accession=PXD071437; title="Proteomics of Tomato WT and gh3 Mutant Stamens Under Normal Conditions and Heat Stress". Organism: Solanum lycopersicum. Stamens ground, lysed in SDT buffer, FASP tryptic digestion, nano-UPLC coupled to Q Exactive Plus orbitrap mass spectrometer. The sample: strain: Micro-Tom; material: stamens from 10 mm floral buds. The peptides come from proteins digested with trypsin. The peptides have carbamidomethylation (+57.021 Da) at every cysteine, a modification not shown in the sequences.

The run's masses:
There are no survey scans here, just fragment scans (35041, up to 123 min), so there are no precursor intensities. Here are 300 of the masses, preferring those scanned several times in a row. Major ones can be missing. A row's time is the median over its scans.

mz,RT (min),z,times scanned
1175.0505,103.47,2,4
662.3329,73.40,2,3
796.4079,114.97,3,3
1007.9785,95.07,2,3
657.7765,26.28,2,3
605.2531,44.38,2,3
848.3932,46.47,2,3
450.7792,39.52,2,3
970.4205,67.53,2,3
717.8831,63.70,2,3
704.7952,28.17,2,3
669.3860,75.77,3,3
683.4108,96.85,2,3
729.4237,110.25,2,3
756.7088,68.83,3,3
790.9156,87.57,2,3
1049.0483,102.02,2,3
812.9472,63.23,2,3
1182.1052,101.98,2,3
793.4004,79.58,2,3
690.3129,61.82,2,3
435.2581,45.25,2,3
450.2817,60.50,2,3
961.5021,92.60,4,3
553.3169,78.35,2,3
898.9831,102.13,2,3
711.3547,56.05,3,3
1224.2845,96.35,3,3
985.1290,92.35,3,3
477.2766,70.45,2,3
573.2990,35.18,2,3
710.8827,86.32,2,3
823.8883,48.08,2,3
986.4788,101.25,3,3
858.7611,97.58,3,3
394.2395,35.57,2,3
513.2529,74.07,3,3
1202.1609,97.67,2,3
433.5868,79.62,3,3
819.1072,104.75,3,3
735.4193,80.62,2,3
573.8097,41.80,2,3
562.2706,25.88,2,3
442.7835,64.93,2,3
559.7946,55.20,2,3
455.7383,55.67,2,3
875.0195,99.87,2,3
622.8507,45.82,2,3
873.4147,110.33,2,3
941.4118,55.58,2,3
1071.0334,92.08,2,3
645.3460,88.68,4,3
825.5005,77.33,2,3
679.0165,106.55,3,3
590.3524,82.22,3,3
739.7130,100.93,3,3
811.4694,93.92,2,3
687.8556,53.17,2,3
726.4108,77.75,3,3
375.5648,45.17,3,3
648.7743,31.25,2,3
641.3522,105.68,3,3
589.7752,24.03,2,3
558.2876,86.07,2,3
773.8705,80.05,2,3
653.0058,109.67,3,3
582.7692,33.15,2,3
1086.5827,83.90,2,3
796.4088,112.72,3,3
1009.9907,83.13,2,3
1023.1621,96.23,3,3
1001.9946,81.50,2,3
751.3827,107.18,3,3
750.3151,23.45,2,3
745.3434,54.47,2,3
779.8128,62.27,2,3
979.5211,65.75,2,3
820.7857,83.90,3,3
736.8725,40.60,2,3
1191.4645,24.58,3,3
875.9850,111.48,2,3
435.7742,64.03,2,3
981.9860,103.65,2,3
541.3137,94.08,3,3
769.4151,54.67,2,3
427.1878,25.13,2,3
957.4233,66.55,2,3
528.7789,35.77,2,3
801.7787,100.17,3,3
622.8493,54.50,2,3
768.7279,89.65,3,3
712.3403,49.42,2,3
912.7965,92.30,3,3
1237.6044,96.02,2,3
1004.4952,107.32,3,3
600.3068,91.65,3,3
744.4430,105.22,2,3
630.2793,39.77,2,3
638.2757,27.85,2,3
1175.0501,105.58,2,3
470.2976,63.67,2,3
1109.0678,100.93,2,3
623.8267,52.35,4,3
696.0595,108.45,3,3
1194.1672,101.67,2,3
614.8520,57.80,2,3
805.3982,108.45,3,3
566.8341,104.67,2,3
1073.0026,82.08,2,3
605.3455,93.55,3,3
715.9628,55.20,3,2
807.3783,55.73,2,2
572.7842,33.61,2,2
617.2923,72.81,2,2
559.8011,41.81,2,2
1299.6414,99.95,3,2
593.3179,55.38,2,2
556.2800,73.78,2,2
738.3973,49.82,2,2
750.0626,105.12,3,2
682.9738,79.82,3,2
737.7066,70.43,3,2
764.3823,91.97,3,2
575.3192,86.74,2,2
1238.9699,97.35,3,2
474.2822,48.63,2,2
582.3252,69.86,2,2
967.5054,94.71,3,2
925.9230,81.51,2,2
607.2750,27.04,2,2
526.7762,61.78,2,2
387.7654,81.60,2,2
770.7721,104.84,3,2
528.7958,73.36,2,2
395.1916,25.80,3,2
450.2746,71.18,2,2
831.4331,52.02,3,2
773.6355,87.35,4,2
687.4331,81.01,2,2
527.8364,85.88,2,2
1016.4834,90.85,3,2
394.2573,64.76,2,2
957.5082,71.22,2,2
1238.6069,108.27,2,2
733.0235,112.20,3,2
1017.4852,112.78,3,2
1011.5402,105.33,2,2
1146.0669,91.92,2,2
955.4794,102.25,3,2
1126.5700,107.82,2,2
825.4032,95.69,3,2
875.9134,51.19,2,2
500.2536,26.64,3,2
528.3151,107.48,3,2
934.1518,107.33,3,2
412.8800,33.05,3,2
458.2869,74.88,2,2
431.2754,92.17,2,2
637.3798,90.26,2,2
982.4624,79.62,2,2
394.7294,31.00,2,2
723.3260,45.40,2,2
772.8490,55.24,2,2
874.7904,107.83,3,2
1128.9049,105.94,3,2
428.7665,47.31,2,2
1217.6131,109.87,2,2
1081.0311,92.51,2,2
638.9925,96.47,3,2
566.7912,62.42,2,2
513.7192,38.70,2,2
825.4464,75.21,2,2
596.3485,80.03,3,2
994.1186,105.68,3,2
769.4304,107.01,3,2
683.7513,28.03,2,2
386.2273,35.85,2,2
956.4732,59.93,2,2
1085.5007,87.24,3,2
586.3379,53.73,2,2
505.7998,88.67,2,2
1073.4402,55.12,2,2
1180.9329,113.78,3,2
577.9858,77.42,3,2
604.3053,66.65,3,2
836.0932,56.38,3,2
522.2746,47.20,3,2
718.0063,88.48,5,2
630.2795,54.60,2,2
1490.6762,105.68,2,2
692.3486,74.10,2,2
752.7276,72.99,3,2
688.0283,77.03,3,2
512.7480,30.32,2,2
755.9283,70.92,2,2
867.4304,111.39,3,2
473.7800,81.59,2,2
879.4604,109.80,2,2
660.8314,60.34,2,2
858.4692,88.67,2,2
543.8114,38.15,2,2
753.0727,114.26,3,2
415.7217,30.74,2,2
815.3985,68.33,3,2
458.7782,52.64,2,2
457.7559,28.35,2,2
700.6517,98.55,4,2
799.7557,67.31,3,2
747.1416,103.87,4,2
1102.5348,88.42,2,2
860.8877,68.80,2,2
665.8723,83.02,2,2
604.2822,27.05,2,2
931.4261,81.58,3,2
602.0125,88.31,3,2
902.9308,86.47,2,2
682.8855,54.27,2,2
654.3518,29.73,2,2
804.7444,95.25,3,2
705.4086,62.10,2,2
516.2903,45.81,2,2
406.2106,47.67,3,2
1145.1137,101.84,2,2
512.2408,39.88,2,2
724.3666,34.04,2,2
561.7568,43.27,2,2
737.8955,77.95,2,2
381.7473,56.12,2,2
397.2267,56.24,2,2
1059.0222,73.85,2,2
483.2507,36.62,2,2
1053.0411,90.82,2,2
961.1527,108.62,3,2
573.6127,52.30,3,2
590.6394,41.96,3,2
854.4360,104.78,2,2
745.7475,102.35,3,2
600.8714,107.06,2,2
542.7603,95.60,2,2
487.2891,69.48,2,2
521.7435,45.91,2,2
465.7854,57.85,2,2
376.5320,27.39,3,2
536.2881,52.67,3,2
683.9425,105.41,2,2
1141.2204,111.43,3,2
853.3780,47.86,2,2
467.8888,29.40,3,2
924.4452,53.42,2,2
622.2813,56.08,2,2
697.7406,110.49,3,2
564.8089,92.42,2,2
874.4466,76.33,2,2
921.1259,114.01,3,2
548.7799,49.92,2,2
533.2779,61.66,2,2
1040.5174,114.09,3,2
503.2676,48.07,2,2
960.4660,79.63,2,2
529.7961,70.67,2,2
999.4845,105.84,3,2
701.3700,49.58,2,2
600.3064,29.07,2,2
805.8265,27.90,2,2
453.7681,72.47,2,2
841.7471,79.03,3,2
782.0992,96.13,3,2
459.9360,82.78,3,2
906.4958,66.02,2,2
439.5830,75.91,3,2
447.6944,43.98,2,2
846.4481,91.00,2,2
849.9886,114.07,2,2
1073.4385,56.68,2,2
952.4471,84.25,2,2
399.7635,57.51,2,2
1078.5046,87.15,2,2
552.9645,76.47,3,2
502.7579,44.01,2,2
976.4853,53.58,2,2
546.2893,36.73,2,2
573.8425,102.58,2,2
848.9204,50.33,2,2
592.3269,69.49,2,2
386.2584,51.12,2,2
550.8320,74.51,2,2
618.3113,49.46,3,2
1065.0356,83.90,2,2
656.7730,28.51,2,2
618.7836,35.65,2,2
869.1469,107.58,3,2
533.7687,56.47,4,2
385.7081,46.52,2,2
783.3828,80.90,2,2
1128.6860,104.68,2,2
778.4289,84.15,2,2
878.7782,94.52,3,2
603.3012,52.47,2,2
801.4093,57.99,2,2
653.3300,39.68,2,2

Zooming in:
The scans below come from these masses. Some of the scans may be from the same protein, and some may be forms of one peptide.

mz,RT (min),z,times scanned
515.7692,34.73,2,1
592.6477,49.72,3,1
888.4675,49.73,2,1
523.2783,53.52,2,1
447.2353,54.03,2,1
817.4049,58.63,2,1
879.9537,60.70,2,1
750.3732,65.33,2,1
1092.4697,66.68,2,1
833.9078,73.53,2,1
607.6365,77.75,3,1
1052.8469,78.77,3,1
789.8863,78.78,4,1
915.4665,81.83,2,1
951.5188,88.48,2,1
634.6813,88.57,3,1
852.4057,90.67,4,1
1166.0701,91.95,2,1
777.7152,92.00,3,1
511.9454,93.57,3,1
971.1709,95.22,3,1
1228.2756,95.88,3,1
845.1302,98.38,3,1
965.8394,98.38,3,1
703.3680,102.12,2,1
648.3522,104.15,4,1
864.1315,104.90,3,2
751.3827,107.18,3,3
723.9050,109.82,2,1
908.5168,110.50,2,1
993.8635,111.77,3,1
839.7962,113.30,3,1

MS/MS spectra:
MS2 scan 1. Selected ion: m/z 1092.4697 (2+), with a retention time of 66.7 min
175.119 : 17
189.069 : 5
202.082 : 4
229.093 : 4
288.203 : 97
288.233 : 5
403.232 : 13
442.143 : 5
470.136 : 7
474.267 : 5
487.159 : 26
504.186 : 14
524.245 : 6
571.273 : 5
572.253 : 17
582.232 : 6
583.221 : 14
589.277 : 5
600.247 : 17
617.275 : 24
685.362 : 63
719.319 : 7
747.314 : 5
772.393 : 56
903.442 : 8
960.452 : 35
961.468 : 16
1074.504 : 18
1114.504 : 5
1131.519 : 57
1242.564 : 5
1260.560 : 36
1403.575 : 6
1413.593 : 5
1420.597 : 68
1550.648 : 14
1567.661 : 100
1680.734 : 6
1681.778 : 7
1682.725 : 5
Leading candidate: MGSNNIFCEGNGMSPNADLR (prob. 99%)
Source protein: NADH dehydrogenase [ubiquinone] iron-sulfur protein 1, mitochondrial (LOC101263481, A0A3Q7JJ90)
Assignments:
y14+: 1567.661
y2+: 288.203
y13+: 1420.597
y6+: 685.362
y11+: 1131.519
y7+: 772.393
y12+: 1260.560
y9+: 960.452
b5-NH3+: 487.159
b6+: 617.275
y10+: 1074.504
y1+: 175.119
b6-NH3+: 600.247
y14-NH3+: 1550.648
b5+: 504.186
y3+: 403.232
y8+: 903.442
y13-NH3+: 1403.575
y15+: 1680.734
b2+: 189.069
a6+: 589.277
b7-NH3+: 747.314
y4+: 474.267
y12-H2O+: 1242.564
y11-NH3+: 1114.504
internal SN: 202.082
internal NN: 229.093

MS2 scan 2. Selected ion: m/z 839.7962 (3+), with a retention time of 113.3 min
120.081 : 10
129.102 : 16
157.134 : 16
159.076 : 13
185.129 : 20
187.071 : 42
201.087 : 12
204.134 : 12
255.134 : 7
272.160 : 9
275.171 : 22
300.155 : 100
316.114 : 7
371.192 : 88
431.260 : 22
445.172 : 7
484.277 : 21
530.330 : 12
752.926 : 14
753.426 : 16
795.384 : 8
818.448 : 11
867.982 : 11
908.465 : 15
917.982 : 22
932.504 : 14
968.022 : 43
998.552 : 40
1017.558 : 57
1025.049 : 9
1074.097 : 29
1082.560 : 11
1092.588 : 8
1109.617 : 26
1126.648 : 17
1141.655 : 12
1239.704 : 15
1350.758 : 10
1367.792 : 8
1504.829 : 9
Leading candidate: DALAIVAEVMHQIKPEEIVGVAGK (prob. 99%)
Source protein: NADH dehydrogenase [ubiquinone] iron-sulfur protein 1, mitochondrial (LOC101263481, A0A3Q7JJ90)
Assignments:
b3+: 300.155
b4+: 371.192
y19++: 1017.558
y18++: 968.022
b2+: 187.071
y10+: 998.552
y20++: 1074.097
y21++: 1109.617
y3+: 275.171
y5+: 431.260
b5+: 484.277
internal AL: 185.129
y11+: 1126.648
y1-H2O+: 129.102
internal AL-CO: 157.134
y14++ isotope: 753.426
y17++: 932.504
y14++: 752.926
a2+: 159.076
internal AE: 201.087
y2+: 204.134
y6+: 530.330
y15++: 818.448
y16++: 867.982
y13-NH3+: 1350.758
a3+: 272.160
y13+: 1367.792

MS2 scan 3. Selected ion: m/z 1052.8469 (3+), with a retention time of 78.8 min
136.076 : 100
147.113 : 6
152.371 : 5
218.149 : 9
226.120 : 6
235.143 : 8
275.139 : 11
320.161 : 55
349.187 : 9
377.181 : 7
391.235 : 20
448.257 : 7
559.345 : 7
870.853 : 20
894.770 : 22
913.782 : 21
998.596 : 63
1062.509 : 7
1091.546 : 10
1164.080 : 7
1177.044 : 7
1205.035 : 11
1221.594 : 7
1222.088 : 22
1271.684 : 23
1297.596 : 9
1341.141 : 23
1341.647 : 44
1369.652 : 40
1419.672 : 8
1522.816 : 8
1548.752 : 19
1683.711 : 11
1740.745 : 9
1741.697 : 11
Leading candidate: VGYVGPAADFNYDHEHLGTDPQTLVEIAK (prob. 90%)
Source protein: NADH dehydrogenase [ubiquinone] iron-sulfur protein 1, mitochondrial (LOC101263481, A0A3Q7JJ90)
Assignments:
imm Y: 136.076
y9+: 998.596
b3+: 320.161
y24++ isotope: 1341.647
y25++: 1369.652
y24++: 1341.141
y12+: 1271.684
y2+: 218.149
y20++: 1164.080
y21++: 1221.594
y5+: 559.345
internal GYVG: 377.181
internal PQ: 226.120
y1+: 147.113

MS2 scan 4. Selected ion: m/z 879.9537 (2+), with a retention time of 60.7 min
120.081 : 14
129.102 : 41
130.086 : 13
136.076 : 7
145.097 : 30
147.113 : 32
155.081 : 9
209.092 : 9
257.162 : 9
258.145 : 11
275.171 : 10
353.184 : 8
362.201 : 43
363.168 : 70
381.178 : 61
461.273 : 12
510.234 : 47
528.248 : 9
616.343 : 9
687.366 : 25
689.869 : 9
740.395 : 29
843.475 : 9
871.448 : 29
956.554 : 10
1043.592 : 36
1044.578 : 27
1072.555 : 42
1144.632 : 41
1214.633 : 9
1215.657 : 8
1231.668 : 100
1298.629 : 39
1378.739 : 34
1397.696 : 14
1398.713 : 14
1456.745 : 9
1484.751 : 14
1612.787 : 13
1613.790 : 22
Leading candidate: (-17.03)-QPATFSTSLRPEVSQK (prob. 99%)
Source protein: NADH dehydrogenase [ubiquinone] iron-sulfur protein 1, mitochondrial (LOC101263481, A0A3Q7JJ90)
Assignments:
y11+: 1231.668
b4-H2O+: 363.168
b4+: 381.178
b5-H2O+: 510.234
y3+: 362.201
b10+: 1072.555
y10+: 1144.632
y1-H2O+: 129.102
b12+: 1298.629
y9+: 1043.592
y12+: 1378.739
y1+: 147.113
y13++: 740.395
parent-NH3++: 871.448
y6+: 687.366
b15+ isotope: 1613.790
b14+: 1484.751
imm F: 120.081
b13+: 1397.696
b15+: 1612.787
y1-NH3+: 130.086
y4+: 461.273
y2-NH3+: 258.145
y2+: 275.171
y8+: 956.554
y11-NH3+: 1214.633
b5+: 528.248
a14+: 1456.745
y2-H2O+: 257.162
y12++: 689.869
y7+: 843.475
y11++: 616.343
b2+: 209.092
a4+: 353.184

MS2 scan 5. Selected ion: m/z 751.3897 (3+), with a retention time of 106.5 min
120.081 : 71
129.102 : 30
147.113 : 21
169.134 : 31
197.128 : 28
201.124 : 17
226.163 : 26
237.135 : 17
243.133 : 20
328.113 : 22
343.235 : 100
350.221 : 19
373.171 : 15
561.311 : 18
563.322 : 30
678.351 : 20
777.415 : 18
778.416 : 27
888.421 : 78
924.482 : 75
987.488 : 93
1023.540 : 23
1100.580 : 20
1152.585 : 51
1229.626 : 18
Leading candidate: VHLPNPDDVIEVFVDGYPVK (prob. 99%)
Source protein: NADH dehydrogenase [ubiquinone] iron-sulfur protein 1, mitochondrial (LOC101263481, A0A3Q7JJ90)
Assignments:
y3+: 343.235
b9+: 987.488
b8+: 888.421
y8+: 924.482
imm F: 120.081
y10+: 1152.585
internal PV-CO: 169.134
y1-H2O+: 129.102
y5+: 563.322
internal PV: 197.128
y9+: 1023.540
internal PDD: 328.113
y1+: 147.113
b10+: 1100.580
internal IE: 243.133
y6+: 678.351
b3+: 350.221
b5+: 561.311
y7+: 777.415
b11+: 1229.626
b2+: 237.135

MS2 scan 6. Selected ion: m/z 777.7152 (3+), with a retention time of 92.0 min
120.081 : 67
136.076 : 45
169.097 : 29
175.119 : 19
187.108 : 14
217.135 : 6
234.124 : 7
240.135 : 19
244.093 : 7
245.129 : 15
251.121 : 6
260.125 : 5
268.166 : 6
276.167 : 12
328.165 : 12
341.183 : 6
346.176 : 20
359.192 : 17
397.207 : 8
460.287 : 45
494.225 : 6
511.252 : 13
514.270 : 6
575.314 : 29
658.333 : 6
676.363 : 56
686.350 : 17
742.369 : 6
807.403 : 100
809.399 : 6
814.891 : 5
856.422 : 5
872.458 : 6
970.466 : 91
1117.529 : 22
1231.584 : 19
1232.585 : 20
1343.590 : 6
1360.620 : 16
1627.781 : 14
Leading candidate: VSATPFTPAVENFYMTDAITR (prob. 99%)
Source protein: NADH dehydrogenase [ubiquinone] iron-sulfur protein 1, mitochondrial (LOC101263481, A0A3Q7JJ90)
Assignments:
y7+: 807.403
y8+: 970.466
imm F: 120.081
y6+: 676.363
y4+: 460.287
imm Y: 136.076
y5+: 575.314
b2-H2O+: 169.097
y9+: 1117.529
internal TPF: 346.176
y10+ isotope: 1232.585
y1+: 175.119
b3-H2O+: 240.135
y10+: 1231.584
b7-H2O+: 686.350
b4+: 359.192
y11+: 1360.620
internal PF: 245.129
y14+: 1627.781
b2+: 187.108
internal PAVEN: 511.252
y2+: 276.167
internal TPF-H2O: 328.165
internal PAVE: 397.207
internal EN: 244.093
internal PAV: 268.166
y11-NH3+: 1343.590
internal PF-CO: 217.135
b9+: 872.458
b4-H2O+: 341.183
internal PFTPA: 514.270
internal SAT: 260.125

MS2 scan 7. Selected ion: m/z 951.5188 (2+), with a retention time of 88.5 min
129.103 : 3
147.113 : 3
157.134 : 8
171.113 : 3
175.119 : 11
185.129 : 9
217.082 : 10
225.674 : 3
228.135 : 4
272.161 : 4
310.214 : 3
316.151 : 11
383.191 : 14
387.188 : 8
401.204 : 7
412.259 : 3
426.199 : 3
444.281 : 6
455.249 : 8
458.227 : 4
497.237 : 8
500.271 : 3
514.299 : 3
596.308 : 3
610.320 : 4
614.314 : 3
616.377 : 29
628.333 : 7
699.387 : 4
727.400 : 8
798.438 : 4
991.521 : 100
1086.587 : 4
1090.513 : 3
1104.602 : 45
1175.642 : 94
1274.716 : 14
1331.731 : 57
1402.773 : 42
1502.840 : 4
Leading candidate: ALSEVAGVALPYDSLGAIR (prob. 99%)
Source protein: NADH dehydrogenase [ubiquinone] iron-sulfur protein 1, mitochondrial (LOC101263481, A0A3Q7JJ90)
Assignments:
y9+: 991.521
y11+: 1175.642
y13+: 1331.731
y10+: 1104.602
y14+: 1402.773
y6+: 616.377
b4-H2O+: 383.191
y12+: 1274.716
internal SEV: 316.151
y1+: 175.119
internal SE: 217.082
b2+: 185.129
internal SEVA: 387.188
b8+: 727.400
a2+: 157.134
b4+: 401.204
b7+: 628.333
internal VAG: 228.135
b3+: 272.161
y10-H2O+: 1086.587
b7-H2O+: 610.320
b9+: 798.438
b5+: 500.271
internal VA: 171.113

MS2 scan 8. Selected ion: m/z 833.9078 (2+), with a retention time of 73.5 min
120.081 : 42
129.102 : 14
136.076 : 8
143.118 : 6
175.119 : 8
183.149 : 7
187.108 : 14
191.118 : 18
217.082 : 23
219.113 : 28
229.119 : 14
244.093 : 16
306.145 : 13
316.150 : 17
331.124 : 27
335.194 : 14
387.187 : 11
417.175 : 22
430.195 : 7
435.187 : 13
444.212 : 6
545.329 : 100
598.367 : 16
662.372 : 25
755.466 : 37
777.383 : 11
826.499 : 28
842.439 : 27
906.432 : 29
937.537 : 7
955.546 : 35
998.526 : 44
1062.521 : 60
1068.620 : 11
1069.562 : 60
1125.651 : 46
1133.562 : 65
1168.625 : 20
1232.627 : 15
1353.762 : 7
Leading candidate: FASEVAGVEDLGM(+15.99)LGR (prob. 99%)
Source protein: NADH dehydrogenase [ubiquinone] iron-sulfur protein 1, mitochondrial (LOC101263481, A0A3Q7JJ90)
Assignments:
y11+: 1133.562
y10+: 1062.521
y11-CH4SO+: 1069.562
y10-CH4SO+: 998.526
imm F: 120.081
y8+: 906.432
b2+: 219.113
y8-CH4SO+: 842.439
y6+: 662.372
b4-H2O+: 417.175
y12-CH4SO+: 1168.625
a2+: 191.118
internal SEV: 316.150
y6-CH4SO+: 598.367
y12+: 1232.627
b3+: 306.145
b4+: 435.187
internal ASEV: 387.187
y7+: 777.383
y1+: 175.119
Likely co-fragmented peptide: VSQDLGIEAPIPISTK/2 at m/z 834.46, with b2+ 187.108, y3+ 335.194, b4+ 430.195, y5+ 545.329, y7+ 755.466, y8+ 826.499, y9+ 955.546, y11+ 1125.651, y13+ 1353.762

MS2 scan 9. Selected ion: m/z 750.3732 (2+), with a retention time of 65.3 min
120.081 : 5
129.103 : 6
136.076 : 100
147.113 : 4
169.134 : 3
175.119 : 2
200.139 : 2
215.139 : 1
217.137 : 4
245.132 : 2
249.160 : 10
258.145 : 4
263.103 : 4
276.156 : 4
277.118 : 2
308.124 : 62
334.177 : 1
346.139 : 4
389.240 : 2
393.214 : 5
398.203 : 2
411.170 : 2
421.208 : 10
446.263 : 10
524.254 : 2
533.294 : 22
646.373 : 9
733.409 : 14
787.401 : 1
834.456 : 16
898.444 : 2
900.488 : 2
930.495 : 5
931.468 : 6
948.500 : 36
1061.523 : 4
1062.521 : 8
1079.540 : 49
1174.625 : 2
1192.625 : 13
Leading candidate: SGYIMNTSISGLEK (prob. 99%)
Source protein: NADH dehydrogenase [ubiquinone] iron-sulfur protein 1, mitochondrial (LOC101263481, A0A3Q7JJ90)
Assignments:
imm Y: 136.076
b3+: 308.124
y10+: 1079.540
y9+: 948.500
y5+: 533.294
y8+: 834.456
y7+: 733.409
y11+: 1192.625
y4+: 446.263
b4+: 421.208
y6+: 646.373
y10-NH3+: 1062.521
y9-NH3+: 931.468
y1-H2O+: 129.103
a4+: 393.214
y9-H2O+: 930.495
y1+: 147.113
y10-H2O+: 1061.523
y2+: 276.156
y2-H2O+: 258.145
internal IM-CO: 217.137
internal IM: 245.132
y3+: 389.240
internal GYI: 334.177

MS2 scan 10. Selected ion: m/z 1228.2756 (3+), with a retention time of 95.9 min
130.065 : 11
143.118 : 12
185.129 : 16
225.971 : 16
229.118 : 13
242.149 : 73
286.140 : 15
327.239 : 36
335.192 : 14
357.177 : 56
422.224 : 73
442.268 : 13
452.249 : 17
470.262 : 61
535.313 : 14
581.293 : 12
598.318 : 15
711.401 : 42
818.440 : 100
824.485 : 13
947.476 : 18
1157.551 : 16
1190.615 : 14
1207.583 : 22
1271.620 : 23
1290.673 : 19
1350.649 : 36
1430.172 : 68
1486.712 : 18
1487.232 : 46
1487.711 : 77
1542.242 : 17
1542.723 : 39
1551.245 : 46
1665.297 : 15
Leading candidate: LAGIDLQICSAQVTESTDFTELTNKEPWLSSTK (prob. 90%)
Source protein: ATP citrate synthase (LOC101261460, A0A3Q7EPC2)
Assignments:
y7+: 818.440
y4+: 422.224
b3+: 242.149
y25++: 1430.172
b5+: 470.262
internal DLQ: 357.177
b7+: 711.401
y11+: 1290.673
y8+: 947.476
y26++: 1486.712
y27-NH3++: 1542.242
b5-H2O+: 452.249
y20++: 1157.551
b2+: 185.129
internal GID: 286.140
y5+: 535.313
y3+: 335.192
internal ID: 229.118
b8+: 824.485
a5+: 442.268

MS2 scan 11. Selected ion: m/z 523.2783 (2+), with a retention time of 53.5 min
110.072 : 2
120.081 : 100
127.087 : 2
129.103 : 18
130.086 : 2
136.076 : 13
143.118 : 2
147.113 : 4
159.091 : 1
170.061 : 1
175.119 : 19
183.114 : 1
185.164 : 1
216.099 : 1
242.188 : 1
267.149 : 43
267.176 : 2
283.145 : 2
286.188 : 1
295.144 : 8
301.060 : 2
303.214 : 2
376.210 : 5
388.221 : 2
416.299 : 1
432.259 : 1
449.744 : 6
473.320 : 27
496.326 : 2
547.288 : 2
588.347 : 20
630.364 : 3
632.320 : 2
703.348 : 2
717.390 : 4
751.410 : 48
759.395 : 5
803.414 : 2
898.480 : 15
Leading candidate: FFYDGLKR (prob. 99%)
Source protein: NADH dehydrogenase [ubiquinone] iron-sulfur protein 1, mitochondrial (LOC101263481, A0A3Q7JJ90)
Assignments:
imm F: 120.081
y6+: 751.410
a2+: 267.149
y4+: 473.320
y5+: 588.347
y1+: 175.119
y7+: 898.480
imm Y: 136.076
b2+: 295.144
y7++: 449.744
y6++: 376.210
y2+: 303.214
y2-NH3+: 286.188
y3+: 416.299
internal LK: 242.188

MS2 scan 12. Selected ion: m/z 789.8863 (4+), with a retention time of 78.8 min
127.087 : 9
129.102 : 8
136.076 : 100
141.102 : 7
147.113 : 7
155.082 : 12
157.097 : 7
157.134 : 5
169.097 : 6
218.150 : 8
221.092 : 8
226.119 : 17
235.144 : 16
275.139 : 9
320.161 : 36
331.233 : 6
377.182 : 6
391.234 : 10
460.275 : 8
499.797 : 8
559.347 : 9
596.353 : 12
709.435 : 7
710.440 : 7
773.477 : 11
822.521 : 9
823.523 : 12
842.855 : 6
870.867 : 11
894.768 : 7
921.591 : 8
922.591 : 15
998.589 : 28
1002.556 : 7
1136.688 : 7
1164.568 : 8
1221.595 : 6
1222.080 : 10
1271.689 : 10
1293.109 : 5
The same neutral mass as scan 3, in a different charge state and at about the same time. Shared peaks include scan 3's b3+, y1+, y2+, y5+, y9+, y12+ and y21++.
Leading candidate: VGYVGPAADFNYDHEHLGTDPQTLVEIAK (prob. 90%)
Source protein: NADH dehydrogenase [ubiquinone] iron-sulfur protein 1, mitochondrial (LOC101263481, A0A3Q7JJ90)
Assignments:
imm Y: 136.076
b3+: 320.161
y9+: 998.589
internal PQ: 226.119
internal GP: 155.082
y7+: 773.477
y12+: 1271.689
internal GP-CO: 127.087
y5+: 559.347
a2+: 129.102
y2+: 218.150
internal GY: 221.092
y9++: 499.797
y4+: 460.275
b2+: 157.097
y1+: 147.113
internal PA-CO: 141.102
internal GYVG: 377.182
y3+: 331.233
y21++: 1221.595
internal PA: 169.097
Likely co-fragmented peptide: ALEGADVVIIPAGVPR/2 at m/z 788.96, with y6+ 596.353, y7+ 709.435, y8+ 822.521, y9+ 921.591

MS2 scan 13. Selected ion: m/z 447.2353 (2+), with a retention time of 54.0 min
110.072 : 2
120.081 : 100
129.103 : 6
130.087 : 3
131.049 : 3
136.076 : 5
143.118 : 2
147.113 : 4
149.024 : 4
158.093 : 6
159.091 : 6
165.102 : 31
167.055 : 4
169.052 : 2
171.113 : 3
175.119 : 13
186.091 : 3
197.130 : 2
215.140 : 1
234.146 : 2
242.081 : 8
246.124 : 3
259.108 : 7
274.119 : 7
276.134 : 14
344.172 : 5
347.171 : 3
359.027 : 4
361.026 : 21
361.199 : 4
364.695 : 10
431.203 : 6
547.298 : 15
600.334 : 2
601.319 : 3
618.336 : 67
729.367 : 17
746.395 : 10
Leading candidate: FQAVSWR (prob. 99%)
Source protein: NADH dehydrogenase [ubiquinone] iron-sulfur protein 1, mitochondrial (LOC101263481, A0A3Q7JJ90)
Assignments:
imm F: 120.081
y5+: 618.336
y6-NH3+: 729.367
y4+: 547.298
b2+: 276.134
y1+: 175.119
y6+: 746.395
y6-H2O++: 364.695
b2-NH3+: 259.108
internal SW: 274.119
y3-NH3+: 431.203
y1-NH3+: 158.093
imm W: 159.091
y2-NH3+: 344.172
y2+: 361.199
b3+: 347.171
internal SW-CO: 246.124
internal AV: 171.113
internal AV-CO: 143.118

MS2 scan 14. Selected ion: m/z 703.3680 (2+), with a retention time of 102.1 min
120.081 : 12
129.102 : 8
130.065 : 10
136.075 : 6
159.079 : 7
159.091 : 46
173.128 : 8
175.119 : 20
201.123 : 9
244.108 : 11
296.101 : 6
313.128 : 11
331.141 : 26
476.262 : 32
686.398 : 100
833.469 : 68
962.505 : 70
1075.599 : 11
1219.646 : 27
Leading candidate: WGSIEFPLPFGR (prob. 99%)
Source protein: ATP citrate synthase (LOC101261460, A0A3Q7EPC2)
Assignments:
y6+: 686.398
y8+: 962.505
y7+: 833.469
imm W: 159.091
y4+: 476.262
y11+: 1219.646
b3+: 331.141
y1+: 175.119
imm F: 120.081
b2+: 244.108
b3-H2O+: 313.128
y9+: 1075.599
internal SI: 201.123
internal SI-CO: 173.128

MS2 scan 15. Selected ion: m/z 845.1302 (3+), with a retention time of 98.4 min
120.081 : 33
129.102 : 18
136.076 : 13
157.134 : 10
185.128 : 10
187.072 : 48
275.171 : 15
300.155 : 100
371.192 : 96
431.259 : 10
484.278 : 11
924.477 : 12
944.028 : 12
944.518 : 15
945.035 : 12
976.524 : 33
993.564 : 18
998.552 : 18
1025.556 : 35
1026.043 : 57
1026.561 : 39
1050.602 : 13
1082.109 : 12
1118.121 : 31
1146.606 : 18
Relative to scan 2, the neutral mass is about 16.00 Da heavier. The peaks in common include scan 2's b2+, b3+, b4+, b5+, y3+, y5+ and y10+. Moved by the same mass, divided by the ion's charge: scan 2's y19++ to 1025.556.
Leading candidate: DALAIVAEVM(+15.99)HQIKPEEIVGVAGK (prob. 90%)
Source protein: NADH dehydrogenase [ubiquinone] iron-sulfur protein 1, mitochondrial (LOC101263481, A0A3Q7JJ90)
Assignments:
b3+: 300.155
b4+: 371.192
b2+: 187.072
y19++: 1025.556
y10+: 998.552
y1-H2O+: 129.102
y3+: 275.171
b5+: 484.278
internal AL: 185.128
internal AL-CO: 157.134
y5+: 431.259

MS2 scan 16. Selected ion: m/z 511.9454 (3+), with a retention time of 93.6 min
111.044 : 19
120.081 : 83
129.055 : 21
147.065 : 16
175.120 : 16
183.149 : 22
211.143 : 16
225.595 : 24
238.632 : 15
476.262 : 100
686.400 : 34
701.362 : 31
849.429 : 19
Compared with scan 14, this peptide measures about 128.09 Da heavier. The peaks in common include scan 14's y1+, y4+ and y6+.
Leading candidate: KWGSIEFPLPFGR (prob. 90%)
Source protein: ATP citrate synthase (LOC101261460, A0A3Q7EPC2)
Assignments:
y4+: 476.262
imm F: 120.081
y6+: 686.400
b6+: 701.362
internal PL-CO: 183.149
internal PL: 211.143
y1+: 175.120
y4++: 238.632

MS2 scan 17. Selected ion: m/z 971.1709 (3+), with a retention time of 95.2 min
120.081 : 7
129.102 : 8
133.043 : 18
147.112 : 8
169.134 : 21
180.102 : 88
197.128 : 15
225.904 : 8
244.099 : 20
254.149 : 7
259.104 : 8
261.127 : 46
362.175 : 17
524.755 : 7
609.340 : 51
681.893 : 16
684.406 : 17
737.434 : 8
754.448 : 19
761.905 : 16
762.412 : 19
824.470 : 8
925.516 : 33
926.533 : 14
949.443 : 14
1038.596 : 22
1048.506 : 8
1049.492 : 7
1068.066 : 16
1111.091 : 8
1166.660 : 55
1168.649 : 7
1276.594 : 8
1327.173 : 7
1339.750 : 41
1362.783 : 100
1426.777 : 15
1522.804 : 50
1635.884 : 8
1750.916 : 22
Leading candidate: LM(+15.99)TSELSGNVIDICPVGALTSKPFAFK (prob. 99%)
Source protein: NADH dehydrogenase [ubiquinone] iron-sulfur protein 1, mitochondrial (LOC101263481, A0A3Q7JJ90)
Assignments:
y13+: 1362.783
y11+: 1166.660
y5+: 609.340
y14+: 1522.804
b2+: 261.127
y8+: 925.516
y9+: 1038.596
y16+: 1750.916
y14++ isotope: 762.412
imm C(cam): 133.043
b3+: 362.175
y13++: 681.893
y14++: 761.905
b2-CH4SO+: 197.128
b9+: 949.443
y1+: 147.112
y15+: 1635.884
y7+: 824.470
b10+: 1048.506
y1-H2O+: 129.102
y6+: 737.434
b12+: 1276.594
y21++: 1111.091
internal SGN: 259.104
internal PVG: 254.149
imm F: 120.081

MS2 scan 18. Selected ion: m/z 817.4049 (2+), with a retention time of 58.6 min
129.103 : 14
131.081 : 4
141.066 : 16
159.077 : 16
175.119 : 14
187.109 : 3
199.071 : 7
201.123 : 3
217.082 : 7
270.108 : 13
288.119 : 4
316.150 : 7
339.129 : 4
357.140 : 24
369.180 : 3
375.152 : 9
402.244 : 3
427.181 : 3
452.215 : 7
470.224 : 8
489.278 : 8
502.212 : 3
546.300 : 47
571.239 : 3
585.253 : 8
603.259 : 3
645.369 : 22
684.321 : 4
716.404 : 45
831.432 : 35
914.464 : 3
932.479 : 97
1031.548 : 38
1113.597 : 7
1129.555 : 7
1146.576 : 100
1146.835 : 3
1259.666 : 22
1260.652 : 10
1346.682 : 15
Leading candidate: GTESIDVTDAVGSNIR (prob. 99%)
Source protein: NADH dehydrogenase [ubiquinone] iron-sulfur protein 1, mitochondrial (LOC101263481, A0A3Q7JJ90)
Assignments:
y11+: 1146.576
y9+: 932.479
y5+: 546.300
y7+: 716.404
y10+: 1031.548
y8+: 831.432
b4-H2O+: 357.140
y12+: 1259.666
y6+: 645.369
b2+: 159.077
b2-H2O+: 141.066
y13+: 1346.682
y1+: 175.119
b3-H2O+: 270.108
b4+: 375.152
b5-H2O+: 470.224
b6-H2O+: 585.253
y4+: 489.278
internal ES: 217.082
internal ES-H2O: 199.071
internal SID: 316.150
y11-NH3+: 1129.555
a2+: 131.081
b3+: 288.119
b7-H2O+: 684.321
internal SI: 201.123
y9-H2O+: 914.464
y3+: 402.244
b6+: 603.259

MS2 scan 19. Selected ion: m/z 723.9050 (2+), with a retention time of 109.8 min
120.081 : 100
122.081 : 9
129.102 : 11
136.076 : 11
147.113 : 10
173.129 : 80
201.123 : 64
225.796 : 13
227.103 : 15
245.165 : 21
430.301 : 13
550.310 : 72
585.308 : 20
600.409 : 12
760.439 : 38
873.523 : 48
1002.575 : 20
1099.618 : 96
Leading candidate: SLFPELCGILGLK (prob. 99%)
Source protein: Delta(3)-Delta(2)-enoyl-CoA isomerase (LOC101250512, A0A3Q7GWF4)
Assignments:
imm F: 120.081
y10+: 1099.618
a2+: 173.129
y10++: 550.310
b2+: 201.123
y8+: 873.523
y7+: 760.439
internal PE: 227.103
y4+: 430.301
y6+: 600.409
y1-H2O+: 129.102
y1+: 147.113

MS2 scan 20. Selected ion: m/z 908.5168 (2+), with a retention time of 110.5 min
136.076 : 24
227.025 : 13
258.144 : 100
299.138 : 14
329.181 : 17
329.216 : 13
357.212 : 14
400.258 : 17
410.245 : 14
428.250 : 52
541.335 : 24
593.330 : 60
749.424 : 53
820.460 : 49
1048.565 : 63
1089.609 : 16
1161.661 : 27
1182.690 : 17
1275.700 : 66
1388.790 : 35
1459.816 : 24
Leading candidate: SGLVALNLDLAGVAEFVK (prob. 99%)
Source protein: ATP citrate synthase (LOC101261460, A0A3Q7EPC2)
Assignments:
b3+: 258.144
y12+: 1275.700
y10+: 1048.565
y5+: 593.330
y7+: 749.424
b5+: 428.250
y8+: 820.460
y13+: 1388.790
y11+: 1161.661
y14+: 1459.816
b6+: 541.335
a5+: 400.258
b5-H2O+: 410.245
b4+: 357.212
a4+: 329.216

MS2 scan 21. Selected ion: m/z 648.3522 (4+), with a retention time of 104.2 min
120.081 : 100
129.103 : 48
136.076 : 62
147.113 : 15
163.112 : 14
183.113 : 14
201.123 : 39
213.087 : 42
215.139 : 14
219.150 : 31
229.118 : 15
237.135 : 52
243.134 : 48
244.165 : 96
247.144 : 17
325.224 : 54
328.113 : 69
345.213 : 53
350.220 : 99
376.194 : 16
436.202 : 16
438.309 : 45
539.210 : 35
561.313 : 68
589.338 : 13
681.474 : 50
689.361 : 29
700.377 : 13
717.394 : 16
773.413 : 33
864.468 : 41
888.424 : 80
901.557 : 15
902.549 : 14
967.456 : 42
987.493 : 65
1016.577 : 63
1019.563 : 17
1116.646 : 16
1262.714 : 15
Relative to scan 5, this peptide measures about 338.23 Da heavier. The peaks in common include scan 5's b2+, b3+, b5+, b8+, b9+ and y1+. Moved by the same mass: scan 5's y3+ to 681.474 (y6+ here), y5+ to 901.557 (y8+ here), y6+ to 1016.577 (y9+ here), y8+ to 1262.714 (y11+ here).
Leading candidate: VHLPNPDDVIEVFVDGYPVKIPK (prob. 99%)
Source protein: NADH dehydrogenase [ubiquinone] iron-sulfur protein 1, mitochondrial (LOC101263481, A0A3Q7JJ90)
Assignments:
imm F: 120.081
b3+: 350.220
y2+: 244.165
b8+: 888.424
internal PDD: 328.113
b5+: 561.313
b9+: 987.493
y9+: 1016.577
imm Y: 136.076
internal PVK: 325.224
b2+: 237.135
y6+: 681.474
y1-H2O+: 129.103
internal IE: 243.134
internal PVKI: 438.309
internal PD: 213.087
internal EV-CO: 201.123
internal PNPDD: 539.210
internal VF-CO: 219.150
internal VF: 247.144
b8-NH3++: 436.202
y1+: 147.113
y11+: 1262.714
y8+: 901.557
internal EV: 229.118
internal IE-CO: 215.139
Likely co-fragmented peptide: GFKDQIYDIFQMLPTK/3 at m/z 648.67, with y3+ 345.213, y5+ 589.338, b6+ 689.361, y6+ 717.394, y7+ 864.468, b8+ 967.456

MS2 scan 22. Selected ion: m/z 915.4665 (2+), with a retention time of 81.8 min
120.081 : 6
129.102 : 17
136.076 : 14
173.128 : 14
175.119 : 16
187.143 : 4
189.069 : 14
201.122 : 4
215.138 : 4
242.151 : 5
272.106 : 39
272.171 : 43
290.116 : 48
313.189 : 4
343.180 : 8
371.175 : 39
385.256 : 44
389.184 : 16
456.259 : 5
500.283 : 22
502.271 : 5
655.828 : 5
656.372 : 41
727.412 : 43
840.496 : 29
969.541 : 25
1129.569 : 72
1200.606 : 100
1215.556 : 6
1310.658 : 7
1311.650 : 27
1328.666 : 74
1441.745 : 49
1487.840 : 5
Leading candidate: GMTVLQACEIAGVDIPR (prob. 99%)
Source protein: NADH dehydrogenase [ubiquinone] iron-sulfur protein 1, mitochondrial (LOC101263481, A0A3Q7JJ90)
Assignments:
y11+: 1200.606
y12+: 1328.666
y10+: 1129.569
y13+: 1441.745
b3+: 290.116
y3+: 385.256
y2+: 272.171
y7+: 727.412
y6+: 656.372
b4-H2O+: 371.175
b3-H2O+: 272.106
y8+: 840.496
y12-NH3+: 1311.650
y9+: 969.541
y4+: 500.283
y1+: 175.119
b4+: 389.184
b2+: 189.069
internal TV-CO: 173.128
y12-H2O+: 1310.658
internal LQ: 242.151
y12-H2O++: 655.828
b5+: 502.271
internal TV: 201.122
internal LQA: 313.189

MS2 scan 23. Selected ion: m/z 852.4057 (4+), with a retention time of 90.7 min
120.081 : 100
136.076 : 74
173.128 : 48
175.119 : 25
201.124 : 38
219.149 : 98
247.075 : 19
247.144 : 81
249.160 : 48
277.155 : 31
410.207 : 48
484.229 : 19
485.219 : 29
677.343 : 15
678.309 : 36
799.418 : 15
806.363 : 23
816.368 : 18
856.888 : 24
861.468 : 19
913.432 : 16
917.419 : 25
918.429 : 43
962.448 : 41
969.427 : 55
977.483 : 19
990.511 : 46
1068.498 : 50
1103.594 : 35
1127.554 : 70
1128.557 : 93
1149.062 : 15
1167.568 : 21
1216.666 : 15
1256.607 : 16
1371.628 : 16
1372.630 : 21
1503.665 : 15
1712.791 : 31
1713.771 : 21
Leading candidate: FVYLMGADDVNLDKLPDDAFVVYQGHHGDR (prob. 90%)
Source protein: NADH dehydrogenase [ubiquinone] iron-sulfur protein 1, mitochondrial (LOC101263481, A0A3Q7JJ90)
Assignments:
imm F: 120.081
a2+: 219.149
b2+: 247.144
imm Y: 136.076
y8+: 969.427
y9+: 1068.498
b3+: 410.207
internal YL-CO: 249.160
y25+++: 918.429
y6+: 678.309
y15+: 1712.791
internal YL: 277.155
y8++: 485.219
y1+: 175.119
y15++: 856.888
y7+: 806.363
y10+: 1167.568
y4+: 484.229
y17++: 977.483
y16++: 913.432
Likely co-fragmented peptide: SIMDEPITFAEMYR/2 at m/z 851.89, with b2+ 201.124, y6+ 816.368, y7+ 917.419, y9+ 1127.554, y10+ 1256.607, y11+ 1371.628

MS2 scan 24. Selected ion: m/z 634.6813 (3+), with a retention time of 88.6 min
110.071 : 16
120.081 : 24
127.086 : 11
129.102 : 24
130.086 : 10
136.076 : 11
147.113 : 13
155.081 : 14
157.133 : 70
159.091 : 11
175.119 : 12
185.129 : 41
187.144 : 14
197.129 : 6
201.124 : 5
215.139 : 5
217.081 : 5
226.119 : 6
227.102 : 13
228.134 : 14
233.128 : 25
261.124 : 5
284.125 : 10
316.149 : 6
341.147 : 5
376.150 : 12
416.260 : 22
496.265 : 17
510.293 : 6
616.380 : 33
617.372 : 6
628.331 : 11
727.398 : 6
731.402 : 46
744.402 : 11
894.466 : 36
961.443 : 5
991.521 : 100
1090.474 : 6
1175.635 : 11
Same neutral mass as scan 7, at another charge and at about the same time. The peaks in common include scan 7's b2+, b7+, b8+, y1+, y6+, y9+ and y11+.
Leading candidate: ALSEVAGVALPYDSLGAIR (prob. 99%)
Source protein: NADH dehydrogenase [ubiquinone] iron-sulfur protein 1, mitochondrial (LOC101263481, A0A3Q7JJ90)
Assignments:
y9+: 991.521
a2+: 157.133
y7+: 731.402
b2+: 185.129
y8+: 894.466
y6+: 616.380
internal PY-CO: 233.128
y4+: 416.260
y9++: 496.265
internal VAG: 228.134
internal PYD: 376.150
y1+: 175.119
y11+: 1175.635
imm Y: 136.076
b7+: 628.331
internal SEV: 316.149
b8+: 727.398
internal PY: 261.124
internal LS: 201.124
internal SE: 217.081

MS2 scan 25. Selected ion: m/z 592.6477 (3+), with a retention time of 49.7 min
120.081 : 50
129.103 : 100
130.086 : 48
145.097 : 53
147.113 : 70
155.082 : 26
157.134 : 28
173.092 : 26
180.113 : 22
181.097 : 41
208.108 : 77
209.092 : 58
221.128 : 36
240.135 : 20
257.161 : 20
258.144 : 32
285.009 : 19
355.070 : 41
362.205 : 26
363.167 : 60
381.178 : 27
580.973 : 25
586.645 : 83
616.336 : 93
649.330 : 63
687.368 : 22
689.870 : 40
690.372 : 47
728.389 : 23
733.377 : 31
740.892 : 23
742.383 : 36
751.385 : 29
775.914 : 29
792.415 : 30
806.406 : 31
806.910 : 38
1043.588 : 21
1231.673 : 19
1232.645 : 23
Against scan 4, this peptide measures about 17.03 Da heavier. Shared peaks include that scan's y1+, y3+, y6+, y9+, y11+, y11++ and y12++.
Leading candidate: QPATFSTSLRPEVSQK (prob. 99%)
Source protein: NADH dehydrogenase [ubiquinone] iron-sulfur protein 1, mitochondrial (LOC101263481, A0A3Q7JJ90)
Assignments:
y1-H2O+: 129.103
y11++: 616.336
parent-H2O+++: 586.645
b2-H2O+: 208.108
y1+: 147.113
b12-H2O++: 649.330
b2-NH3+: 209.092
imm F: 120.081
y1-NH3+: 130.086
y12++ isotope: 690.372
y12++: 689.870
b15-NH3++: 806.910
b14-H2O++: 742.383
y2-NH3+: 258.144
b15-H2O++: 806.406
y14++: 775.914
b14++: 751.385
b4-NH3+: 381.178
y3-NH3++: 173.092
y3+: 362.205
y6+: 687.368
y9+: 1043.588
y2-H2O+: 257.161
y11+: 1231.673

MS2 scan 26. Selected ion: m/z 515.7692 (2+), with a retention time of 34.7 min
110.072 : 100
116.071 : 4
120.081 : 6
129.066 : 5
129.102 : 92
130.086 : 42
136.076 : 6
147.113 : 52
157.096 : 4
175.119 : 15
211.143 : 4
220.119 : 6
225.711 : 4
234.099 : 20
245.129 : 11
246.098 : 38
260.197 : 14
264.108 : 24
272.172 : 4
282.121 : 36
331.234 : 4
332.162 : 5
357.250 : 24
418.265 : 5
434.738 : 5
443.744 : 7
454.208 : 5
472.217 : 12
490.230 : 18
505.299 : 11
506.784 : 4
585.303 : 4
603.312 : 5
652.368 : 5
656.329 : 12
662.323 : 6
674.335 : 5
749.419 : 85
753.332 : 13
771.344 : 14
Leading candidate: GSHPFSSALK (prob. 99%)
Source protein: NADH dehydrogenase [ubiquinone] iron-sulfur protein 1, mitochondrial (LOC101263481, A0A3Q7JJ90)
Assignments:
imm H: 110.072
y1-H2O+: 129.102
y7+: 749.419
y1+: 147.113
y1-NH3+: 130.086
b3+: 282.121
b3-H2O+: 264.108
internal PFSSA: 490.230
y2+: 260.197
b8+: 771.344
b8-H2O+: 753.332
y5+: 505.299
internal PF: 245.129
y8++: 443.744
imm F: 120.081
internal PFS: 332.162
internal PFSSAL: 603.312
y6+: 652.368
y4+: 418.265
y8-H2O++: 434.738
y3+: 331.234

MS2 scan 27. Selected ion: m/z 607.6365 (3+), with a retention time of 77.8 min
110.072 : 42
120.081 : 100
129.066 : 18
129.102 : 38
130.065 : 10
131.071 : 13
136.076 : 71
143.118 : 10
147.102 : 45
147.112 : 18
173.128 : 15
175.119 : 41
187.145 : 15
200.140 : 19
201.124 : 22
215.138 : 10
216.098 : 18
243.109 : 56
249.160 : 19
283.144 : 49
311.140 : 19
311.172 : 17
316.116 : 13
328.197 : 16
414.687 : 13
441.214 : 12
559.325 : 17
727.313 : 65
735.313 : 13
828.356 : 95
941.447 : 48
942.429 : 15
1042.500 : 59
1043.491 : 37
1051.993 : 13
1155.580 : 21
Leading candidate: AGNIFYLTLTGNDEHR (prob. 99%)
Source protein: Delta(3)-Delta(2)-enoyl-CoA isomerase (LOC101250512, A0A3Q7GWF4)
Assignments:
imm F: 120.081
y7+: 828.356
imm Y: 136.076
y6+: 727.313
y9+: 1042.500
b3+: 243.109
internal FY-CO: 283.144
y8+: 941.447
imm H: 110.072
y1+: 175.119
y10+: 1155.580
internal FY: 311.140
b2+: 129.066
internal LT-CO: 187.145
y7++: 414.687
y3+: 441.214
internal LT: 215.138

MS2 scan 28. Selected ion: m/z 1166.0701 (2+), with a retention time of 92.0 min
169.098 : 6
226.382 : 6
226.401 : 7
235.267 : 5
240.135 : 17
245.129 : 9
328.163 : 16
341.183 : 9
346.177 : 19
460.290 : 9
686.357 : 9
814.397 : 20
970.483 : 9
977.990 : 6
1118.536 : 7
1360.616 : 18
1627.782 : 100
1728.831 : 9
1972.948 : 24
Same neutral mass as scan 6, in a different charge state and at about the same time. Recurring here: that scan's y4+, y8+, y11+ and y14+.
Leading candidate: VSATPFTPAVENFYMTDAITR (prob. 90%)
Source protein: NADH dehydrogenase [ubiquinone] iron-sulfur protein 1, mitochondrial (LOC101263481, A0A3Q7JJ90)
Assignments:
y14+: 1627.782
y17+: 1972.948
y14++: 814.397
internal TPF: 346.177
y11+: 1360.616
b3-H2O+: 240.135
y8+: 970.483
internal PF: 245.129
y15+: 1728.831
b7-H2O+: 686.357
y4+: 460.290
b4-H2O+: 341.183
y17-H2O++: 977.990
b2-H2O+: 169.098

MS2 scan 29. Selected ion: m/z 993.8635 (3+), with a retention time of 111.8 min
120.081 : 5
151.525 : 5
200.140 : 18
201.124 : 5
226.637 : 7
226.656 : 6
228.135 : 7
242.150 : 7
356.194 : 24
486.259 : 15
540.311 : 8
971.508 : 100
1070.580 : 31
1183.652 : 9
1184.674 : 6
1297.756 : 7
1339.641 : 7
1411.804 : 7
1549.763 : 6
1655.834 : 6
Leading candidate: no confident match

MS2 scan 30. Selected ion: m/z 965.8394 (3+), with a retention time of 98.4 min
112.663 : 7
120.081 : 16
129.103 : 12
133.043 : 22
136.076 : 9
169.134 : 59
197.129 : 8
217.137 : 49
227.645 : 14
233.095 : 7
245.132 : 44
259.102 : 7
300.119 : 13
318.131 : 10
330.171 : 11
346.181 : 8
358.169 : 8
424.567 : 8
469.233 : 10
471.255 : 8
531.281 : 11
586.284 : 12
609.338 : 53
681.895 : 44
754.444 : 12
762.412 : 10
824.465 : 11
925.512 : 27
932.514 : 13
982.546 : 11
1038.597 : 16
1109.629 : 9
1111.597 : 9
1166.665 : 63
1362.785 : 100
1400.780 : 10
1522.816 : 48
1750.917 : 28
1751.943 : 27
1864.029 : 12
Against scan 17, the neutral mass is about 15.99 Da lighter. Recurring here: scan 17's y7+, y8+, y9+, y11+, y13+, y13++, y14+ and y16+. Shifted by that mass: that scan's b2+ to 245.132, b3+ to 346.181.
Leading candidate: LMTSELSGNVIDICPVGALTSKPFAFK (prob. 90%)
Source protein: NADH dehydrogenase [ubiquinone] iron-sulfur protein 1, mitochondrial (LOC101263481, A0A3Q7JJ90)
Assignments:
y13+: 1362.785
y11+: 1166.665
internal PV-CO: 169.134
y5+: 609.338
a2+: 217.137
y14+: 1522.816
y13++: 681.895
b2+: 245.132
y16+: 1750.917
y8+: 925.512
imm C(cam): 133.043
imm F: 120.081
y9+: 1038.597
internal TSE-H2O: 300.119
y17++: 932.514
y1-H2O+: 129.103
y17+: 1864.029
y7+: 824.465
internal TSE: 318.131
y10+: 1109.629
b3+: 346.181
internal PV: 197.129
internal SGN: 259.102
internal MT: 233.095

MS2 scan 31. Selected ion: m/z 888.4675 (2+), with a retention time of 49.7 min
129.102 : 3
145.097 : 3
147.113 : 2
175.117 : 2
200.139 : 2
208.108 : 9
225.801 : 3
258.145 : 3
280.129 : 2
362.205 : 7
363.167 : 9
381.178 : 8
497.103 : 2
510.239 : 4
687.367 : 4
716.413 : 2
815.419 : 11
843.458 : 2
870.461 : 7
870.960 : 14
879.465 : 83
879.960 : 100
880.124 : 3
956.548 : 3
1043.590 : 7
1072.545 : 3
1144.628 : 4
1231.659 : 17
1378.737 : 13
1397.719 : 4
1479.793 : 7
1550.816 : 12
Same neutral mass as scan 25, in a different charge state and at about the same time. Shared peaks include scan 25's y1+, y3+, y6+, y9+ and y11+.
Leading candidate: QPATFSTSLRPEVSQK (prob. 99%)
Source protein: NADH dehydrogenase [ubiquinone] iron-sulfur protein 1, mitochondrial (LOC101263481, A0A3Q7JJ90)
Assignments:
parent-NH3++: 879.960
parent-H2O++: 879.465
y11+: 1231.659
y12+: 1378.737
y14+: 1550.816
b15++: 815.419
b2-H2O+: 208.108
b4-NH3+: 381.178
y3+: 362.205
y9+: 1043.590
y13+: 1479.793
y6+: 687.367
y10+: 1144.628
b13-NH3+: 1397.719
b10-NH3+: 1072.545
y2-NH3+: 258.145
y1-H2O+: 129.102
y8+: 956.548
y1+: 147.113
y7+: 843.458
b3-NH3+: 280.129

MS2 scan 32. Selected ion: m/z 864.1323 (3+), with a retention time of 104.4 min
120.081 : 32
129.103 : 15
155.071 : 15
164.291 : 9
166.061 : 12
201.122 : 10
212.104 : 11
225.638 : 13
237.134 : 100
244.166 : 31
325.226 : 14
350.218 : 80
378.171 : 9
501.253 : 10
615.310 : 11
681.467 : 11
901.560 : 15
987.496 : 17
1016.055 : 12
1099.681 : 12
The same neutral mass as scan 21, in a different charge state and at about the same time. Shared peaks include that scan's b2+, b3+, b9+, y2+, y6+ and y8+.
Leading candidate: VHLPNPDDVIEVFVDGYPVKIPK (prob. 90%)
Source protein: NADH dehydrogenase [ubiquinone] iron-sulfur protein 1, mitochondrial (LOC101263481, A0A3Q7JJ90)
Assignments:
b2+: 237.134
b3+: 350.218
imm F: 120.081
y2+: 244.166
b9+: 987.496
y1-H2O+: 129.103
y8+: 901.560
internal PVK: 325.226
y6+: 681.467
internal PN: 212.104
b11++: 615.310

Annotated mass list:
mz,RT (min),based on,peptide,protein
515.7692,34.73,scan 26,GSHPFSSALK,"NADH dehydrogenase [ubiquinone] iron-sulfur protein 1, mitochondrial (A0A3Q7JJ90)"
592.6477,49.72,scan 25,QPATFSTSLRPEVSQK,"NADH dehydrogenase [ubiquinone] iron-sulfur protein 1, mitochondrial (A0A3Q7JJ90)"
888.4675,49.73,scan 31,QPATFSTSLRPEVSQK,"NADH dehydrogenase [ubiquinone] iron-sulfur protein 1, mitochondrial (A0A3Q7JJ90)"
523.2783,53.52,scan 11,FFYDGLKR,"NADH dehydrogenase [ubiquinone] iron-sulfur protein 1, mitochondrial (A0A3Q7JJ90)"
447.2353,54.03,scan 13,FQAVSWR,"NADH dehydrogenase [ubiquinone] iron-sulfur protein 1, mitochondrial (A0A3Q7JJ90)"
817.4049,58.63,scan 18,GTESIDVTDAVGSNIR,"NADH dehydrogenase [ubiquinone] iron-sulfur protein 1, mitochondrial (A0A3Q7JJ90)"
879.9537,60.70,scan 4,(-17.03)-QPATFSTSLRPEVSQK,"NADH dehydrogenase [ubiquinone] iron-sulfur protein 1, mitochondrial (A0A3Q7JJ90)"
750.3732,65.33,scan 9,SGYIMNTSISGLEK,"NADH dehydrogenase [ubiquinone] iron-sulfur protein 1, mitochondrial (A0A3Q7JJ90)"
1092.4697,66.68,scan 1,MGSNNIFCEGNGMSPNADLR,"NADH dehydrogenase [ubiquinone] iron-sulfur protein 1, mitochondrial (A0A3Q7JJ90)"
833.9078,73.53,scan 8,FASEVAGVEDLGM(+15.99)LGR,"NADH dehydrogenase [ubiquinone] iron-sulfur protein 1, mitochondrial (A0A3Q7JJ90)"
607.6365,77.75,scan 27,AGNIFYLTLTGNDEHR,Delta(3)-Delta(2)-enoyl-CoA isomerase (A0A3Q7GWF4)
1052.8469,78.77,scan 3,VGYVGPAADFNYDHEHLGTDPQTLVEIAK,"NADH dehydrogenase [ubiquinone] iron-sulfur protein 1, mitochondrial (A0A3Q7JJ90)"
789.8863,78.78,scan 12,VGYVGPAADFNYDHEHLGTDPQTLVEIAK,"NADH dehydrogenase [ubiquinone] iron-sulfur protein 1, mitochondrial (A0A3Q7JJ90)"
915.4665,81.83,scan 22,GMTVLQACEIAGVDIPR,"NADH dehydrogenase [ubiquinone] iron-sulfur protein 1, mitochondrial (A0A3Q7JJ90)"
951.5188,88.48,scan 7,ALSEVAGVALPYDSLGAIR,"NADH dehydrogenase [ubiquinone] iron-sulfur protein 1, mitochondrial (A0A3Q7JJ90)"
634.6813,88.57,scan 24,ALSEVAGVALPYDSLGAIR,"NADH dehydrogenase [ubiquinone] iron-sulfur protein 1, mitochondrial (A0A3Q7JJ90)"
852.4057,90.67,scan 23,FVYLMGADDVNLDKLPDDAFVVYQGHHGDR,"NADH dehydrogenase [ubiquinone] iron-sulfur protein 1, mitochondrial (A0A3Q7JJ90)"
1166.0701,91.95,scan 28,VSATPFTPAVENFYMTDAITR,"NADH dehydrogenase [ubiquinone] iron-sulfur protein 1, mitochondrial (A0A3Q7JJ90)"
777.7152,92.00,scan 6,VSATPFTPAVENFYMTDAITR,"NADH dehydrogenase [ubiquinone] iron-sulfur protein 1, mitochondrial (A0A3Q7JJ90)"
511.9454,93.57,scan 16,KWGSIEFPLPFGR,ATP citrate synthase (A0A3Q7EPC2)
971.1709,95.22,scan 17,LM(+15.99)TSELSGNVIDICPVGALTSKPFAFK,"NADH dehydrogenase [ubiquinone] iron-sulfur protein 1, mitochondrial (A0A3Q7JJ90)"
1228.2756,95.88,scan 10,LAGIDLQICSAQVTESTDFTELTNKEPWLSSTK,ATP citrate synthase (A0A3Q7EPC2)
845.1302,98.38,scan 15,DALAIVAEVM(+15.99)HQIKPEEIVGVAGK,"NADH dehydrogenase [ubiquinone] iron-sulfur protein 1, mitochondrial (A0A3Q7JJ90)"
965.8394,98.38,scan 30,LMTSELSGNVIDICPVGALTSKPFAFK,"NADH dehydrogenase [ubiquinone] iron-sulfur protein 1, mitochondrial (A0A3Q7JJ90)"
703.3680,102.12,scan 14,WGSIEFPLPFGR,ATP citrate synthase (A0A3Q7EPC2)
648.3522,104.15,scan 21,VHLPNPDDVIEVFVDGYPVKIPK,"NADH dehydrogenase [ubiquinone] iron-sulfur protein 1, mitochondrial (A0A3Q7JJ90)"
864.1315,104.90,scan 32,VHLPNPDDVIEVFVDGYPVKIPK,"NADH dehydrogenase [ubiquinone] iron-sulfur protein 1, mitochondrial (A0A3Q7JJ90)"
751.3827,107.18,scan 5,VHLPNPDDVIEVFVDGYPVK,"NADH dehydrogenase [ubiquinone] iron-sulfur protein 1, mitochondrial (A0A3Q7JJ90)"
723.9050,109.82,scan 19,SLFPELCGILGLK,Delta(3)-Delta(2)-enoyl-CoA isomerase (A0A3Q7GWF4)
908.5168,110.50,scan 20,SGLVALNLDLAGVAEFVK,ATP citrate synthase (A0A3Q7EPC2)
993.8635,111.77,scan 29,unlabelled,-
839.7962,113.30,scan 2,DALAIVAEVMHQIKPEEIVGVAGK,"NADH dehydrogenase [ubiquinone] iron-sulfur protein 1, mitochondrial (A0A3Q7JJ90)"

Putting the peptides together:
- Scans 1, 2, 3, 4, 5, 6, 7, 8, 9, 11, 12, 13, 15, 17, 18, 21, 22, 23, 24, 25, 26, 28, 30, 31 and 32: 17 peptides of NADH dehydrogenase [ubiquinone] iron-sulfur protein 1, mitochondrial (LOC101263481, A0A3Q7JJ90). These scans cover residues 60-99, 222-237, 250-276, 284-299, 329-336, 351-381, 398-431, 464-502, 575-604, 654-672 and 689-725 of its 739 residues.
- Scans 10, 14, 16 and 20: 4 peptides of ATP citrate synthase (LOC101261460, A0A3Q7EPC2). These scans cover residues 22-54, 69-86 and 229-241 of its 423 residues.
- Scans 19 and 27: 2 peptides of Delta(3)-Delta(2)-enoyl-CoA isomerase (LOC101250512, A0A3Q7GWF4). These scans cover residues 7-22 and 218-230 of its 239 residues.